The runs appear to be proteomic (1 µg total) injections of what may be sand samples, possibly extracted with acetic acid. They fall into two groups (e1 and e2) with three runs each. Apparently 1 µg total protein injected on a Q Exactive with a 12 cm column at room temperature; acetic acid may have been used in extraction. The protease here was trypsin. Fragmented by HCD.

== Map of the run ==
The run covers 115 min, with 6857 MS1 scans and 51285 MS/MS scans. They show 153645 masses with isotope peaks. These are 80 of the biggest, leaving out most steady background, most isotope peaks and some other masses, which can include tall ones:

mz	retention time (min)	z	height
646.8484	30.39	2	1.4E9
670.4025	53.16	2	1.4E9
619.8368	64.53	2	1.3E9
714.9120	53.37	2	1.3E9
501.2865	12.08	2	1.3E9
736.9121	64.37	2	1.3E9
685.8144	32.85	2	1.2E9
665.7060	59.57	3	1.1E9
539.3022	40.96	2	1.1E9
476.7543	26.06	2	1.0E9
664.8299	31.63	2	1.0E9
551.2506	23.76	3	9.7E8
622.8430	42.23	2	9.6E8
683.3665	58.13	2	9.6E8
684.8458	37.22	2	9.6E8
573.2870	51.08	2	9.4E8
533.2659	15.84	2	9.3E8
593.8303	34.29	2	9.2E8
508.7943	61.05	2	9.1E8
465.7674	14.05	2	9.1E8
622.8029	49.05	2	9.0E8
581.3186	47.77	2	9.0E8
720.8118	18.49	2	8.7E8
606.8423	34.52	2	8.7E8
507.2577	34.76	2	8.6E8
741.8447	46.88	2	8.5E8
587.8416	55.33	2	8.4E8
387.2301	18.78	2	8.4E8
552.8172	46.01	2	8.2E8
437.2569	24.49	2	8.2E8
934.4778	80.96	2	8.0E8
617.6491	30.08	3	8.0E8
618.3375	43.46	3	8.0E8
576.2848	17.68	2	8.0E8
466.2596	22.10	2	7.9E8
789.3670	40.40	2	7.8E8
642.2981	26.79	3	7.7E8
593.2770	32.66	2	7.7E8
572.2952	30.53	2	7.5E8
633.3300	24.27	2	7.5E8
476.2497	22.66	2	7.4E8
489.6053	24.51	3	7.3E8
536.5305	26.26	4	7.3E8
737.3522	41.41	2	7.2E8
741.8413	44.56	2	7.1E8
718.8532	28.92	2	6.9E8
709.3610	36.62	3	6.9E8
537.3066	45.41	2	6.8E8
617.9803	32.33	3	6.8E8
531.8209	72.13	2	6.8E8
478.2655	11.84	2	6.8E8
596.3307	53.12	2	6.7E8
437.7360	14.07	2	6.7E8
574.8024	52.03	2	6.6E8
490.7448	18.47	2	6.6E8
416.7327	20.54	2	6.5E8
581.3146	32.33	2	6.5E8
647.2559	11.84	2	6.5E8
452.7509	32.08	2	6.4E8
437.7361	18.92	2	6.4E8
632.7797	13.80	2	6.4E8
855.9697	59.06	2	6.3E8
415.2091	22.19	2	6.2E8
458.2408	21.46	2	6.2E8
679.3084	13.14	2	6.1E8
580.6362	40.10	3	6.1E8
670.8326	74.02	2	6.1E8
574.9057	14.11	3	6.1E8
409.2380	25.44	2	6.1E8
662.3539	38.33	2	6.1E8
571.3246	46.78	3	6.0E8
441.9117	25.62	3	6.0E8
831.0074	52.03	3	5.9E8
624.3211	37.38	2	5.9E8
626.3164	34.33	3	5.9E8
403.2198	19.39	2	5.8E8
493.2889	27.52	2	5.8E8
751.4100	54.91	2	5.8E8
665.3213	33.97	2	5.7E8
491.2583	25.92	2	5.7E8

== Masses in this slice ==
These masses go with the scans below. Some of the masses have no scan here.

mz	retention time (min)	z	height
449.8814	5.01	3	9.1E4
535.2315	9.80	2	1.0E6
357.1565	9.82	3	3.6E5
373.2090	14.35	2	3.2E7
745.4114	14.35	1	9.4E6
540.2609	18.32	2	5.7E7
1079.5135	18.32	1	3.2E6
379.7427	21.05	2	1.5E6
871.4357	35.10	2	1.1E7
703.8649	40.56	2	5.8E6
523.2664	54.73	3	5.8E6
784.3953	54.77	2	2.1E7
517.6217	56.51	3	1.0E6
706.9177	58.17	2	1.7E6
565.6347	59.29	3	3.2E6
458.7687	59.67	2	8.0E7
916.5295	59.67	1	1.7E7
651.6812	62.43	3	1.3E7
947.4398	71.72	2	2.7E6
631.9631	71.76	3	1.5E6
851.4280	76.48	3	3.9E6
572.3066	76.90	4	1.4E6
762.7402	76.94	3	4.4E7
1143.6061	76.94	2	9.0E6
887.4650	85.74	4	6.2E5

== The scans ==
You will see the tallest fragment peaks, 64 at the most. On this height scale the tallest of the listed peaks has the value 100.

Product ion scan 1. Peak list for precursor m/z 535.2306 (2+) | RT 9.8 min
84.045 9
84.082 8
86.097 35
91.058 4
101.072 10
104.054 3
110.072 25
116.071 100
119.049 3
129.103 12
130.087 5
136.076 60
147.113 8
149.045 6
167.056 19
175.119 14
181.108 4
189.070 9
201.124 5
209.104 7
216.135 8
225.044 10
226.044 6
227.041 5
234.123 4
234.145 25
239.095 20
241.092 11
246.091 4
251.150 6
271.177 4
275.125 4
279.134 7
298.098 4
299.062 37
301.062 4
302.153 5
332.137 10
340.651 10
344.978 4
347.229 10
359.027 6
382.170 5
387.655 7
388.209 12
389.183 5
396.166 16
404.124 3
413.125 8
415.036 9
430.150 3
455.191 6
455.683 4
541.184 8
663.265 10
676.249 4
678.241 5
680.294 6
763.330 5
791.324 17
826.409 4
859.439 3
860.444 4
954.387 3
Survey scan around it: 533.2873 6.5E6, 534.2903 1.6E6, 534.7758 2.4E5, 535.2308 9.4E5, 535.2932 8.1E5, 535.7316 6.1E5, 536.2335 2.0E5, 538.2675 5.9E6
Leading candidate: IHHC[+57.0215]DQYP
Assignment confidence: very strong
Fragment ions: 116.07 = y1, 136.08 = imm Y, 86.10 = imm L/I, 110.07 = imm H, 791.32 = b6, 396.17 = b6++, 388.21 = b3, 663.27 = b5, 101.07 = imm Q, 332.14 = b5++, 84.05 = imm Q-NH3, 413.13 = internal HC[+57.0215]D, 541.18 = internal HC[+57.0215]DQ, 279.13 = y2, 387.66 = b6-NH3++, 251.15 = b2, 763.33 = a6, 389.18 = y3-H2O, 298.10 = internal HC[+57.0215], 275.13 = internal HH, 954.39 = b7, 404.12 = internal C[+57.0215]DQ

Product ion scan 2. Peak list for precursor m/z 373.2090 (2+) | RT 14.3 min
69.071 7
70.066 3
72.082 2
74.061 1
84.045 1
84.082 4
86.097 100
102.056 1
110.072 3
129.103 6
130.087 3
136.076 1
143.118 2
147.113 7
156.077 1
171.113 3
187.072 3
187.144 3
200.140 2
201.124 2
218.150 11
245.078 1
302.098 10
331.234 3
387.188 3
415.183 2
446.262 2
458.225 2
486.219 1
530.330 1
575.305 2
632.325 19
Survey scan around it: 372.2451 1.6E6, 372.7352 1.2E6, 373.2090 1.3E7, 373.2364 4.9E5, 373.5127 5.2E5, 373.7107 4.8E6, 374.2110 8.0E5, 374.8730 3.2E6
Leading candidate: IGEDIAK
Assignment confidence: very strong
Fragment ions: 86.10 = imm L/I, 632.33 = y6, 218.15 = y2, 302.10 = internal GED, 147.11 = y1, 129.10 = y1-H2O, 84.08 = imm K-NH3, 331.23 = y3, 130.09 = y1-NH3, 387.19 = a4, 171.11 = b2, 187.07 = internal GE, 201.12 = y2-NH3, 415.18 = b4, 575.31 = y5, 446.26 = y4, 143.12 = a2, 200.14 = y2-H2O, 245.08 = internal ED, 102.06 = imm E, 84.05 = imm E-H2O

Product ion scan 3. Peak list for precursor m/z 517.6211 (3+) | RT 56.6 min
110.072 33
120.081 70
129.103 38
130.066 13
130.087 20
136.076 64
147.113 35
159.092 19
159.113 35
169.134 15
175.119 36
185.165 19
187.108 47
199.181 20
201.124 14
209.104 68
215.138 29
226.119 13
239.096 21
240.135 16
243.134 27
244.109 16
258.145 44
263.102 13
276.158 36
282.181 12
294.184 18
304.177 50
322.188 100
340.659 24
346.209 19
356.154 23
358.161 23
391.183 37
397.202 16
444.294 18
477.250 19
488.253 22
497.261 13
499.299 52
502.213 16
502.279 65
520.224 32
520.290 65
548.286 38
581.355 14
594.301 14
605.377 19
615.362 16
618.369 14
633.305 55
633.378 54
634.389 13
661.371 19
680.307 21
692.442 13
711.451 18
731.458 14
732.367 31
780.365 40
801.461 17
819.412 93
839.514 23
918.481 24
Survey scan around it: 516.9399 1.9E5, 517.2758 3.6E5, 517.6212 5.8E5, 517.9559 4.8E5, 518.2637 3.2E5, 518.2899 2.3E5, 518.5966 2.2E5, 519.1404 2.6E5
Leading candidate: HAIPTLVSVLEDEK
Assignment confidence: very strong
Fragment ions: 322.19 = b3, 819.41 = y7, 209.10 = b2, 520.29 = b5, 502.28 = b5-H2O, 633.31 = y5, 633.38 = b6, 304.18 = b3-H2O, 187.11 = internal VS, 258.15 = y2-H2O, 129.10 = y1-H2O, 391.18 = y3, 276.16 = y2, 147.11 = y1, 159.11 = internal VS-CO, 110.07 = imm H, 520.22 = y4, 215.14 = internal TL, 243.13 = internal LE, 918.48 = y8, 358.16 = internal LED, 130.09 = y1-NH3, 605.38 = a6, 801.46 = b8-H2O, 502.21 = y4-H2O, 615.36 = b6-H2O, 130.07 = y2-NH3++, 282.18 = internal AIP

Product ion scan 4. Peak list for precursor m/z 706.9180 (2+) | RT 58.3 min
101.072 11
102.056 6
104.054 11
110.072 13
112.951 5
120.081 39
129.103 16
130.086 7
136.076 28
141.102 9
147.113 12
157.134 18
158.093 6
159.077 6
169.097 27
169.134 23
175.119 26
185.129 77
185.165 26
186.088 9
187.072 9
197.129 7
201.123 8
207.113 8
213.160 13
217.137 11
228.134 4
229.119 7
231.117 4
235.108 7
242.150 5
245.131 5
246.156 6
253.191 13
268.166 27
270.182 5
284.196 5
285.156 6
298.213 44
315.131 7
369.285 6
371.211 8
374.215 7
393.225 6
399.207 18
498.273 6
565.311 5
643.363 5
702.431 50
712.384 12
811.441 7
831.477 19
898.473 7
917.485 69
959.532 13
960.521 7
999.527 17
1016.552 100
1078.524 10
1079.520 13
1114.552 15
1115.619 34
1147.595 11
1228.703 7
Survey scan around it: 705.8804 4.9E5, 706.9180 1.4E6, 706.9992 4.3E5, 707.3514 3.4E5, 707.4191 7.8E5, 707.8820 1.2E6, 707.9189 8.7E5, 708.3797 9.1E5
Leading candidate: IALVGQEPVLFAR
Assignment confidence: very strong
Fragment ions: 1016.55 = y9, 185.13 = b2, 702.43 = y6, 298.21 = b3, 120.08 = imm F, 1115.62 = y10, 185.17 = internal LV-CO, 175.12 = y1, 169.13 = internal PV-CO, 831.48 = y7, 157.13 = a2, 999.53 = y9-NH3, 959.53 = y8, 213.16 = internal LV, 101.07 = imm Q, 186.09 = internal GQ, 1228.70 = y11, 315.13 = internal GQE, 197.13 = internal PV, 158.09 = y1-NH3, 102.06 = imm E, 246.16 = y2, 393.23 = y3, 285.16 = internal VGQ, 284.20 = internal ALV, 270.18 = internal LVG

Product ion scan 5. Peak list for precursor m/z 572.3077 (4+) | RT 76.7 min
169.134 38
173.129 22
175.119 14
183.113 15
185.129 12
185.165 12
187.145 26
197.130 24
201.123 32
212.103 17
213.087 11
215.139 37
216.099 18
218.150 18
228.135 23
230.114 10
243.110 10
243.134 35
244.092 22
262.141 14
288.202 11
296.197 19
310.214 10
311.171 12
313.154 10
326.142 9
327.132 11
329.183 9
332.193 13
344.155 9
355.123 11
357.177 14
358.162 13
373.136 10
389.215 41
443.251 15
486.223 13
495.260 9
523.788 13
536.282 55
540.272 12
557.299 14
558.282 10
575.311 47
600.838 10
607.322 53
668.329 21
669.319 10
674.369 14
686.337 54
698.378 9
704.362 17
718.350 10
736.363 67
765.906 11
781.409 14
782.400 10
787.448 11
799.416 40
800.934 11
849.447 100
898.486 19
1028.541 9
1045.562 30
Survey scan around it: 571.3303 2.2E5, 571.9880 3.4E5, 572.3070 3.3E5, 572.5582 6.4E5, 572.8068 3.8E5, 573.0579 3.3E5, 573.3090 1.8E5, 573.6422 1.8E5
Leading candidate: VTLEDQIVQTNPVLEAFGNAK
Assignment confidence: very strong
Fragment ions: 849.45 = y8, 736.36 = y7, 536.28 = y5, 686.34 = b6, 607.32 = y6, 389.22 = y4, 799.42 = b7, 169.13 = internal PV-CO, 215.14 = internal TL, 243.13 = internal LE, 201.12 = b2, 1045.56 = y10, 187.15 = internal TL-CO, 197.13 = internal PV, 228.14 = internal VQ, 244.09 = internal DQ, 173.13 = a2, 668.33 = b6-H2O, 296.20 = b3-H2O, 898.49 = b8, 218.15 = y2, 216.10 = internal TN, 212.10 = internal NP, 183.11 = b2-H2O, 443.25 = b4, 781.41 = b7-H2O, 357.18 = internal DQI, 332.19 = y3, 486.22 = internal LEDQ, 358.16 = internal LED, 311.17 = internal NPV, 540.27 = b5-H2O, 355.12 = internal EDQ-H2O, 800.93 = y15++, 243.11 = internal GNA, 230.11 = internal QT, 718.35 = y7-H2O, 782.40 = b7-NH3, 310.21 = internal PVL, 373.14 = internal EDQ, 313.15 = internal TNP, 558.28 = b5, 1028.54 = y10-NH3, 329.18 = internal VQT, 344.16 = internal QTN

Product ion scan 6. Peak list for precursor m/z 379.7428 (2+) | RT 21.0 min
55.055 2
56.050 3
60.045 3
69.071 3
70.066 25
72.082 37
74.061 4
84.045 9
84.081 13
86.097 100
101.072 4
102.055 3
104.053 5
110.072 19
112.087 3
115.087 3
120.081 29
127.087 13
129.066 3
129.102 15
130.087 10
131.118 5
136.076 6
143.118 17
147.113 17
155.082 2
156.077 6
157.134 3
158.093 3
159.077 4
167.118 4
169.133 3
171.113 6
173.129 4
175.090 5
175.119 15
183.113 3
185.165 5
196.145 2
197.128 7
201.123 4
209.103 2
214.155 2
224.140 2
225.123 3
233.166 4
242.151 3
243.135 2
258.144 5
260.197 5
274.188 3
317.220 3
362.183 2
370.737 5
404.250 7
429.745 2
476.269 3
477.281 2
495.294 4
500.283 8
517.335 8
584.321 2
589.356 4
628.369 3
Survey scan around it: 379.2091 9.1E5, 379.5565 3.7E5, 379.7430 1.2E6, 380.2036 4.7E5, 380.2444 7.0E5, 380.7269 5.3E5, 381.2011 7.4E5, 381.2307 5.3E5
Leading candidate: unassigned

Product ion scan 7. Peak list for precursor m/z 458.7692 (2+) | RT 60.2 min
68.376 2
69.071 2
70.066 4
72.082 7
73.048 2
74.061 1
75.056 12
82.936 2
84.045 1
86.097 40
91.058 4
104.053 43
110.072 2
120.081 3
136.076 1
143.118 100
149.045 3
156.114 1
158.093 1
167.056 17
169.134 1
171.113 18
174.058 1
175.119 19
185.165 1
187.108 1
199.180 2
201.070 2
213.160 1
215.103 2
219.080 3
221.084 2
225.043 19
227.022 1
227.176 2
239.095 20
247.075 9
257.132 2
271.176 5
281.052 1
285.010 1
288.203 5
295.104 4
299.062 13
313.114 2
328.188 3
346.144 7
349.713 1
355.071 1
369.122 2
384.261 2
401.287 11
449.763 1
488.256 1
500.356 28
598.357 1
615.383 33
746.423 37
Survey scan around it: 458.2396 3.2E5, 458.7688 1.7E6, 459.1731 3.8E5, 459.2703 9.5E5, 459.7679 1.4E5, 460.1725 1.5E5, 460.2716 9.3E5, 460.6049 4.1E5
Leading candidate: GIMDVLIR
Assignment confidence: very strong
Fragment ions: 143.12 = a2, 104.05 = imm M, 86.10 = imm L/I, 746.42 = y6, 615.38 = y5, 500.36 = y4, 175.12 = y1, 171.11 = b2, 401.29 = y3, 247.08 = internal MD, 72.08 = imm V, 346.14 = internal MDV, 288.20 = y2, 271.18 = y2-NH3, 219.08 = internal MD-CO, 328.19 = internal DVL, 199.18 = internal LI-CO, 384.26 = y3-NH3, 215.10 = internal DV, 227.18 = internal LI, 449.76 = p-H2O++, 158.09 = y1-NH3, 187.11 = internal DV-CO, 185.17 = internal VL-CO, 598.36 = y5-NH3, 213.16 = internal VL

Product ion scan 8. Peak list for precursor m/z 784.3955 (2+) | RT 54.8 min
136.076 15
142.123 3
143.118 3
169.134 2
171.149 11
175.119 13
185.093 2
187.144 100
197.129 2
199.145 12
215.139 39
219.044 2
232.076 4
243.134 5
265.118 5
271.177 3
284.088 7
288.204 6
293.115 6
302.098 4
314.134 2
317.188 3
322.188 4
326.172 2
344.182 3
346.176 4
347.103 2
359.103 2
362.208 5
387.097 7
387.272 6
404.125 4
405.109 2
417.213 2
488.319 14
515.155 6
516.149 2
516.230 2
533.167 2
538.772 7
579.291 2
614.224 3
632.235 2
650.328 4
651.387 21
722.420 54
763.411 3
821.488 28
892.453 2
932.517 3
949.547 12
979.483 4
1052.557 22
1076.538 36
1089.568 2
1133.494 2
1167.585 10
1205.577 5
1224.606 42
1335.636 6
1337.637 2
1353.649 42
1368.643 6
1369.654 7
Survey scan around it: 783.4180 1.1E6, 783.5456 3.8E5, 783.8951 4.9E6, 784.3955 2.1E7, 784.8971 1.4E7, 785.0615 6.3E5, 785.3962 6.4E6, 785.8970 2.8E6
Leading candidate: TLEGDCQVAYTVIR
Assignment confidence: very strong
Fragment ions: 187.14 = a2, 722.42 = y6, 1353.65 = y12, 1224.61 = y11, 215.14 = b2, 821.49 = y7, 1052.56 = y9, 651.39 = y5, 136.08 = imm Y, 488.32 = y4, 175.12 = y1, 949.55 = y8, 1167.59 = y10, 284.09 = internal EGD-H2O, 1335.64 = y12-H2O, 387.27 = y3, 288.20 = y2, 243.13 = internal LE, 265.12 = internal YT, 302.10 = internal EGD, 404.13 = internal GDCQ, 232.08 = internal CQ, 932.52 = y8-NH3, 344.18 = b3, 271.18 = y2-NH3, 326.17 = b3-H2O, 405.11 = internal EGDC, 219.04 = internal DC, 516.23 = b5, 347.10 = internal DCQ, 197.13 = b2-H2O

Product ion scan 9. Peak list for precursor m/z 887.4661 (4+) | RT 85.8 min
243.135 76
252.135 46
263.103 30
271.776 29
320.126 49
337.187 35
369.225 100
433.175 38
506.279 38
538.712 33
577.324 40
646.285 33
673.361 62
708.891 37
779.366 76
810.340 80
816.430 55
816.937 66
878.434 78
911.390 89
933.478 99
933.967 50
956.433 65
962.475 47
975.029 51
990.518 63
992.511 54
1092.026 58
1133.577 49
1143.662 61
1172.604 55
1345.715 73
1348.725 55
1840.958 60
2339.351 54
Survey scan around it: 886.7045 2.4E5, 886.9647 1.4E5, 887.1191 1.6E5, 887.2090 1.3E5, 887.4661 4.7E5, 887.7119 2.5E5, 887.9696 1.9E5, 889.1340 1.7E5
Leading candidate: MAETPGQVAAIEQQILSFGQTPSQLLTEAHPPR as its M+1 isotope
Assignment confidence: strong
Fragment ions: 369.23 = y3, 933.48 = y17++, 1345.72 = y12, 816.94 = y15++ isotope, 956.43 = b10, 673.36 = y12++, 816.43 = y15++, 577.32 = y5, 433.18 = b4, 506.28 = y4

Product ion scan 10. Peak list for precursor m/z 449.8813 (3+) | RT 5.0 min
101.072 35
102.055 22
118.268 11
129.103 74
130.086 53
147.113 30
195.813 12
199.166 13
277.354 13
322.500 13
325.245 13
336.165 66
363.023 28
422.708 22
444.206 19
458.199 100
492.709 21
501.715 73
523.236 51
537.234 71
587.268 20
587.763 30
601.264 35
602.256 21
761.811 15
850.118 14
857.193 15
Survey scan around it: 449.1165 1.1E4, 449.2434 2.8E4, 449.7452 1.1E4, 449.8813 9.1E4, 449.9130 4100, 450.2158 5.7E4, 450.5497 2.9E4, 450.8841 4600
Leading candidate: RRNEDEDSAQK
Assignment confidence: very strong
Fragment ions: 458.20 = b7++, 129.10 = y1-H2O, 501.72 = b8++, 537.23 = b9++, 336.17 = b5++, 130.09 = y1-NH3, 601.26 = b10++, 101.07 = imm Q, 147.11 = y1, 102.06 = imm E, 492.71 = b8-H2O++, 444.21 = p-NH3+++

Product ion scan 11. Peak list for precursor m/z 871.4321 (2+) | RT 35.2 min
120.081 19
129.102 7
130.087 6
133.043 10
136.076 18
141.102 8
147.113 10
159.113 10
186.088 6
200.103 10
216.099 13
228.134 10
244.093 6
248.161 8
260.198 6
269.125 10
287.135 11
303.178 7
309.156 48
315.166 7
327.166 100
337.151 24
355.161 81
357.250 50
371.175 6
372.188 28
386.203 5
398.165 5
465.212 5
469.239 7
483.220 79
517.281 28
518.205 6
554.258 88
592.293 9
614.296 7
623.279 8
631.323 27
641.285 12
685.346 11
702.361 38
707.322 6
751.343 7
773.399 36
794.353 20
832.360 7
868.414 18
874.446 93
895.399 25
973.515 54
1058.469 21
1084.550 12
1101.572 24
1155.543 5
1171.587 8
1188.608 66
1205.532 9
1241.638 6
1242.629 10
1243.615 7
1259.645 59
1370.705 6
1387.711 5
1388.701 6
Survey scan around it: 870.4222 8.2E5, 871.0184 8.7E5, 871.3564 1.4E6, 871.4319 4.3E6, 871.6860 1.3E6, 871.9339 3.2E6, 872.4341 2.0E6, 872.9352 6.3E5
Leading candidate: [-17.0265]-QGSVQASQVTAANC[+57.0215]PLK
Assignment confidence: very strong
Fragment ions: 327.17 = a4, 874.45 = y8, 554.26 = b6, 355.16 = b4, 483.22 = b5, 1188.61 = y11, 1259.65 = y12, 973.52 = y9, 357.25 = y3, 702.36 = y6, 773.40 = y7, 517.28 = y4, 372.19 = internal GSVQ, 631.32 = y5, 337.15 = b4-H2O, 1101.57 = y10, 868.41 = b9, 216.10 = internal SQ, 1084.55 = y10-NH3, 641.29 = b7, 287.14 = internal QAS, 228.13 = internal VQ, 147.11 = y1, 200.10 = internal QA, 269.13 = internal QAS-H2O, 133.04 = imm C(cam), 623.28 = b7-H2O, 1171.59 = y11-NH3, 614.30 = y5-NH3, 129.10 = y1-H2O, 315.17 = internal SVQ, 751.34 = b8-H2O, 1241.64 = y12-H2O, 260.20 = y2, 371.18 = internal C[+57.0215]PL, 186.09 = internal AN, 130.09 = y1-NH3, 1387.71 = y13, 386.20 = internal SVQA, 465.21 = b5-H2O

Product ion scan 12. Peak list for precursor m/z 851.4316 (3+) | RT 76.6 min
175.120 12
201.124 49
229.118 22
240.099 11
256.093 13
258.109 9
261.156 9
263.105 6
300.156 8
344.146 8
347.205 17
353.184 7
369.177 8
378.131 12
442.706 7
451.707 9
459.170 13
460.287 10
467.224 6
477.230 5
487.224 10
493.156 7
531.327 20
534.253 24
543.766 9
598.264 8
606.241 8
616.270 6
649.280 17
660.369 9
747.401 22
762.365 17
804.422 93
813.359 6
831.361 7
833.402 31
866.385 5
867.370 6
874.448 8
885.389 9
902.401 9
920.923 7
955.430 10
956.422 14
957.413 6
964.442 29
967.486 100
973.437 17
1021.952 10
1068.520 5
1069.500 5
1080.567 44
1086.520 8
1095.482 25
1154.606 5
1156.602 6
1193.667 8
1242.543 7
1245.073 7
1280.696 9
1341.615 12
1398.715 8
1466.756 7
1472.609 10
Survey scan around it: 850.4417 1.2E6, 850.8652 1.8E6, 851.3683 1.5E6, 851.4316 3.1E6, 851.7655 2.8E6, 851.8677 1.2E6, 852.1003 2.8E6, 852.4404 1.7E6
Leading candidate: EQLNMNTAAIDASLIYGSEAITAR
Assignment confidence: very strong
Fragment ions: 967.49 = y9, 804.42 = y8, 201.12 = internal SL, 1080.57 = y10, 747.40 = y7, 531.33 = y5, 347.21 = y3, 973.44 = b9, 956.42 = b9-NH3, 175.12 = y1, 1341.62 = b13-H2O, 240.10 = b2-H2O, 460.29 = y4, 955.43 = b9-H2O, 660.37 = y6, 902.40 = b8, 885.39 = b8-NH3, 258.11 = b2, 1280.70 = y12, 1193.67 = y11, 598.26 = b5-H2O, 1086.52 = b10, 300.16 = internal AID, 831.36 = b7, 353.18 = b3-H2O, 1466.76 = y14, 467.22 = b4-H2O, 813.36 = b7-H2O, 616.27 = b5, 1069.50 = b10-NH3, 1068.52 = b10-H2O
Probable second peptide in the scan: DIDDFMMALDGSENK, charge 2, m/z 850.86; its peaks: 229.12 = b2, 261.16 = y2, 344.15 = b3, 459.17 = b4, 477.23 = y4, 534.25 = y5, 606.24 = b5, 649.28 = y6, 762.37 = y7, 833.40 = y8, 964.44 = y9, 1095.48 = y10, 1242.54 = y11, 1472.61 = y13

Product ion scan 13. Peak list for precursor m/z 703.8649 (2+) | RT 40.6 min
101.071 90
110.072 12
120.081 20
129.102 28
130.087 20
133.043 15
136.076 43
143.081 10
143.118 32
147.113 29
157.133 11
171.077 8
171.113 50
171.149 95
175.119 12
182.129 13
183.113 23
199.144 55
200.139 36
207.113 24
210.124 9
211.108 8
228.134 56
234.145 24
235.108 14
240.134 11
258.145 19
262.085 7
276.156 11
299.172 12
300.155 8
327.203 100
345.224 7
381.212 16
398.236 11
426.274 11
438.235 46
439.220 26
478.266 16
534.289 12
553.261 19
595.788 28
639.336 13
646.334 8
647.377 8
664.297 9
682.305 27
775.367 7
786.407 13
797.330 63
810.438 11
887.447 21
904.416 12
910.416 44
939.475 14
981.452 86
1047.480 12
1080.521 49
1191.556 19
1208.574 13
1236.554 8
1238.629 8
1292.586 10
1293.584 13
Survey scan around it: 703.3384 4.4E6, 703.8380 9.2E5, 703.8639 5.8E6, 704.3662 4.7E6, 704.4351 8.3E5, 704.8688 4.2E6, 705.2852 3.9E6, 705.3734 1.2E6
Leading candidate: NVIVAPGNGGHSER
Assignment confidence: moderate
Alternative assignments: NIVVAPGNGGHSER - very weak
Fragment ions (best match): 327.20 = b3, 981.45 = y10, 1080.52 = y11, 910.42 = y9, 175.12 = y1, 110.07 = imm H, 426.27 = b4
Probable second peptide in the scan: IGSTC[+57.0215]TFSIYEK, charge 2, m/z 703.34; its peaks: 147.11 = y1, 171.11 = b2, 258.15 = b3, 276.16 = y2, 439.22 = y3, 639.34 = y5, 786.41 = y6, 1047.48 = y8, 1292.59 = y11

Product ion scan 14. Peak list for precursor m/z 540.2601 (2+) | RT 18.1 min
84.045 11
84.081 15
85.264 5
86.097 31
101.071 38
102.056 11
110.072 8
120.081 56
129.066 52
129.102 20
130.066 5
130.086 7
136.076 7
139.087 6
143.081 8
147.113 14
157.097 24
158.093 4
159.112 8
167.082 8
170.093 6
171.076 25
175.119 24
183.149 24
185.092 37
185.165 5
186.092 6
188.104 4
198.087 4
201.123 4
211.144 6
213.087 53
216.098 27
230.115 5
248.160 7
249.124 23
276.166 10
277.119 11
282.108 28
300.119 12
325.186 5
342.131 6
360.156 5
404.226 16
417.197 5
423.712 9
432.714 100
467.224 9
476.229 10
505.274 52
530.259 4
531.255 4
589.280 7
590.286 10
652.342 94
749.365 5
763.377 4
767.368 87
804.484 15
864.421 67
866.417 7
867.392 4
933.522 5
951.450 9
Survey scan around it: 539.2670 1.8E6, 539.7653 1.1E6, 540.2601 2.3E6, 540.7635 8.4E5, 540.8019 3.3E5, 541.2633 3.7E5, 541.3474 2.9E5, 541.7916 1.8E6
Leading candidate: GASPDFTQTR
Assignment confidence: very strong
Fragment ions: 432.71 = y7++, 652.34 = y5, 767.37 = y6, 864.42 = y7, 120.08 = imm F, 213.09 = internal PD, 129.07 = b2, 505.27 = y4, 101.07 = a2, 185.09 = internal SP, 282.11 = internal SPD-H2O, 216.10 = b3, 157.10 = internal SP-CO, 175.12 = y1, 249.12 = internal FT, 404.23 = y3, 300.12 = internal SPD, 84.05 = imm Q-NH3, 276.17 = y2, 476.23 = y8++, 423.71 = y7-H2O++, 467.22 = y8-H2O++, 951.45 = y8, 167.08 = internal SP-H2O, 360.16 = internal PDF, 749.37 = y6-H2O, 230.12 = internal TQ, 158.09 = y1-NH3, 198.09 = b3-H2O, 188.10 = a3, 531.26 = p-H2O++

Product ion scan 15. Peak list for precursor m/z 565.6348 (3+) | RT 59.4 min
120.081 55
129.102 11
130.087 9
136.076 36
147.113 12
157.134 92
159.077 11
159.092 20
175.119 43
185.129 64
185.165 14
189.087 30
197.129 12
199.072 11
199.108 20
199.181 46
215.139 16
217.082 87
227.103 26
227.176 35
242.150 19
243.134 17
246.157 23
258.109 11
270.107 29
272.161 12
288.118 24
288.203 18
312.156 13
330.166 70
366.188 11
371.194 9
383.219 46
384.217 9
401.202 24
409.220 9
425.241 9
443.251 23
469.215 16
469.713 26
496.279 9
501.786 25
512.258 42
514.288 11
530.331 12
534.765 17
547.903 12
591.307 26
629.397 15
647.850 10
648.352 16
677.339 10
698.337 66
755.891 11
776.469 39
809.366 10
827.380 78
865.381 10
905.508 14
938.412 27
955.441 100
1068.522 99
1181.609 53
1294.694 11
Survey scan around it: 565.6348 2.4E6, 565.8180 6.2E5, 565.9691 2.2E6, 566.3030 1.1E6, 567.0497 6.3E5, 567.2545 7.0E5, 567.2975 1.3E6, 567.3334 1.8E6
Leading candidate: LASEILLQEWEHAR
Assignment confidence: very strong
Fragment ions: 955.44 = y7, 1068.52 = y8, 157.13 = a2, 217.08 = internal SE, 827.38 = y6, 330.17 = internal SEI, 698.34 = y5, 185.13 = b2, 1181.61 = y9, 199.18 = internal IL-CO, 383.22 = y3, 175.12 = y1, 512.26 = y4, 227.18 = internal IL, 189.09 = internal SE-CO, 270.11 = internal ASE-H2O, 938.41 = y7-NH3, 591.31 = y9++, 469.71 = y7-NH3++, 288.12 = internal ASE, 401.20 = b4, 443.25 = internal SEIL, 246.16 = y2, 159.09 = imm W, 242.15 = internal LQ, 534.77 = y8++, 243.13 = internal EI, 215.14 = internal EI-CO, 469.22 = y7-H2O++, 312.16 = internal SEI-H2O, 272.16 = b3, 258.11 = internal QE, 755.89 = y12++, 199.07 = internal SE-H2O, 514.29 = b5, 366.19 = y3-NH3, 159.08 = internal AS, 1294.69 = y10, 809.37 = y6-H2O, 647.85 = y10++, 371.19 = internal LQE, 496.28 = b5-H2O

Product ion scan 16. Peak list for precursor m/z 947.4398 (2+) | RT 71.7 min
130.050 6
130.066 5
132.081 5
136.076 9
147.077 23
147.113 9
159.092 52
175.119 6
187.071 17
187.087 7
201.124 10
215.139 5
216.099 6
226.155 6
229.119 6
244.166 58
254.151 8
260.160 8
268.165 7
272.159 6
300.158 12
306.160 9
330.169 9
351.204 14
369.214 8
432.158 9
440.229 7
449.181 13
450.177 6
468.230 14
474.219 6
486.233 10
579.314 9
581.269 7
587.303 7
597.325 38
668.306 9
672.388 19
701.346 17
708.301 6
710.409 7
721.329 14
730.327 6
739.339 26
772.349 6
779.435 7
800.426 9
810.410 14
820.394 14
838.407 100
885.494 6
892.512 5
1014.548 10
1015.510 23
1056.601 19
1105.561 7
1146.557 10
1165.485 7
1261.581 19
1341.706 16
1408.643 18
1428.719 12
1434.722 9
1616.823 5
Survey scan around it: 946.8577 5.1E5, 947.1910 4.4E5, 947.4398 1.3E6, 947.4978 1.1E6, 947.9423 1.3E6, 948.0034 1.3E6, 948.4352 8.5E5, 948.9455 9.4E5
Leading candidate: EGIWFDMSQVNLDDPK
Assignment confidence: very strong
Fragment ions: 244.17 = y2, 159.09 = imm W, 1015.51 = y9, 1261.58 = y11, 1408.64 = y12, 187.07 = b2, 701.35 = y6, 468.23 = b4-H2O, 449.18 = internal WFD, 300.16 = b3, 486.23 = b4, 1146.56 = y10, 800.43 = y7, 147.11 = y1, 587.30 = y5, 226.16 = y2-H2O, 730.33 = b6-H2O, 272.16 = a3, 474.22 = y4
Probable second peptide in the scan: HADGSISAVPGLTLDISLQ, charge 2, m/z 947.51; its peaks: 147.08 = y1, 260.16 = y2, 581.27 = b6, 668.31 = b7, 739.34 = b8, 838.41 = b9, 1056.60 = y10, 1105.56 = b12, 1434.72 = b15

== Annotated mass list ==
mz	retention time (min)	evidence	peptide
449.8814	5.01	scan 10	RRNEDEDSAQK
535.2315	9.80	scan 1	IHHC[+57.0215]DQYP
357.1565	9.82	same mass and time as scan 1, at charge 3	IHHC[+57.0215]DQYP
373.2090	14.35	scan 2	IGEDIAK
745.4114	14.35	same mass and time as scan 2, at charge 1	IGEDIAK
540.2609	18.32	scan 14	GASPDFTQTR
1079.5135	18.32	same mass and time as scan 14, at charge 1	GASPDFTQTR
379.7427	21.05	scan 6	no label
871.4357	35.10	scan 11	[-17.0265]-QGSVQASQVTAANC[+57.0215]PLK
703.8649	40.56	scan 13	NVIVAPGNGGHSER (uncertain)
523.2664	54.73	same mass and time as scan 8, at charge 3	TLEGDCQVAYTVIR
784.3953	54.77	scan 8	TLEGDCQVAYTVIR
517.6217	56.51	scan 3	HAIPTLVSVLEDEK
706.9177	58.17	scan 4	IALVGQEPVLFAR
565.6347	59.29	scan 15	LASEILLQEWEHAR
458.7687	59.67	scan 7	GIMDVLIR
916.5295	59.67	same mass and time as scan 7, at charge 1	GIMDVLIR
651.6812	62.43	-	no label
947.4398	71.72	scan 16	EGIWFDMSQVNLDDPK
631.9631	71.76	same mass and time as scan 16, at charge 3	EGIWFDMSQVNLDDPK
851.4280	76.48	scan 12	EQLNMNTAAIDASLIYGSEAITAR
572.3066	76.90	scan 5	VTLEDQIVQTNPVLEAFGNAK
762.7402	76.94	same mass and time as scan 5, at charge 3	VTLEDQIVQTNPVLEAFGNAK
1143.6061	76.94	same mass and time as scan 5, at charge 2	VTLEDQIVQTNPVLEAFGNAK
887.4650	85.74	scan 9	MAETPGQVAAIEQQILSFGQTPSQLLTEAHPPR as its M+1 isotope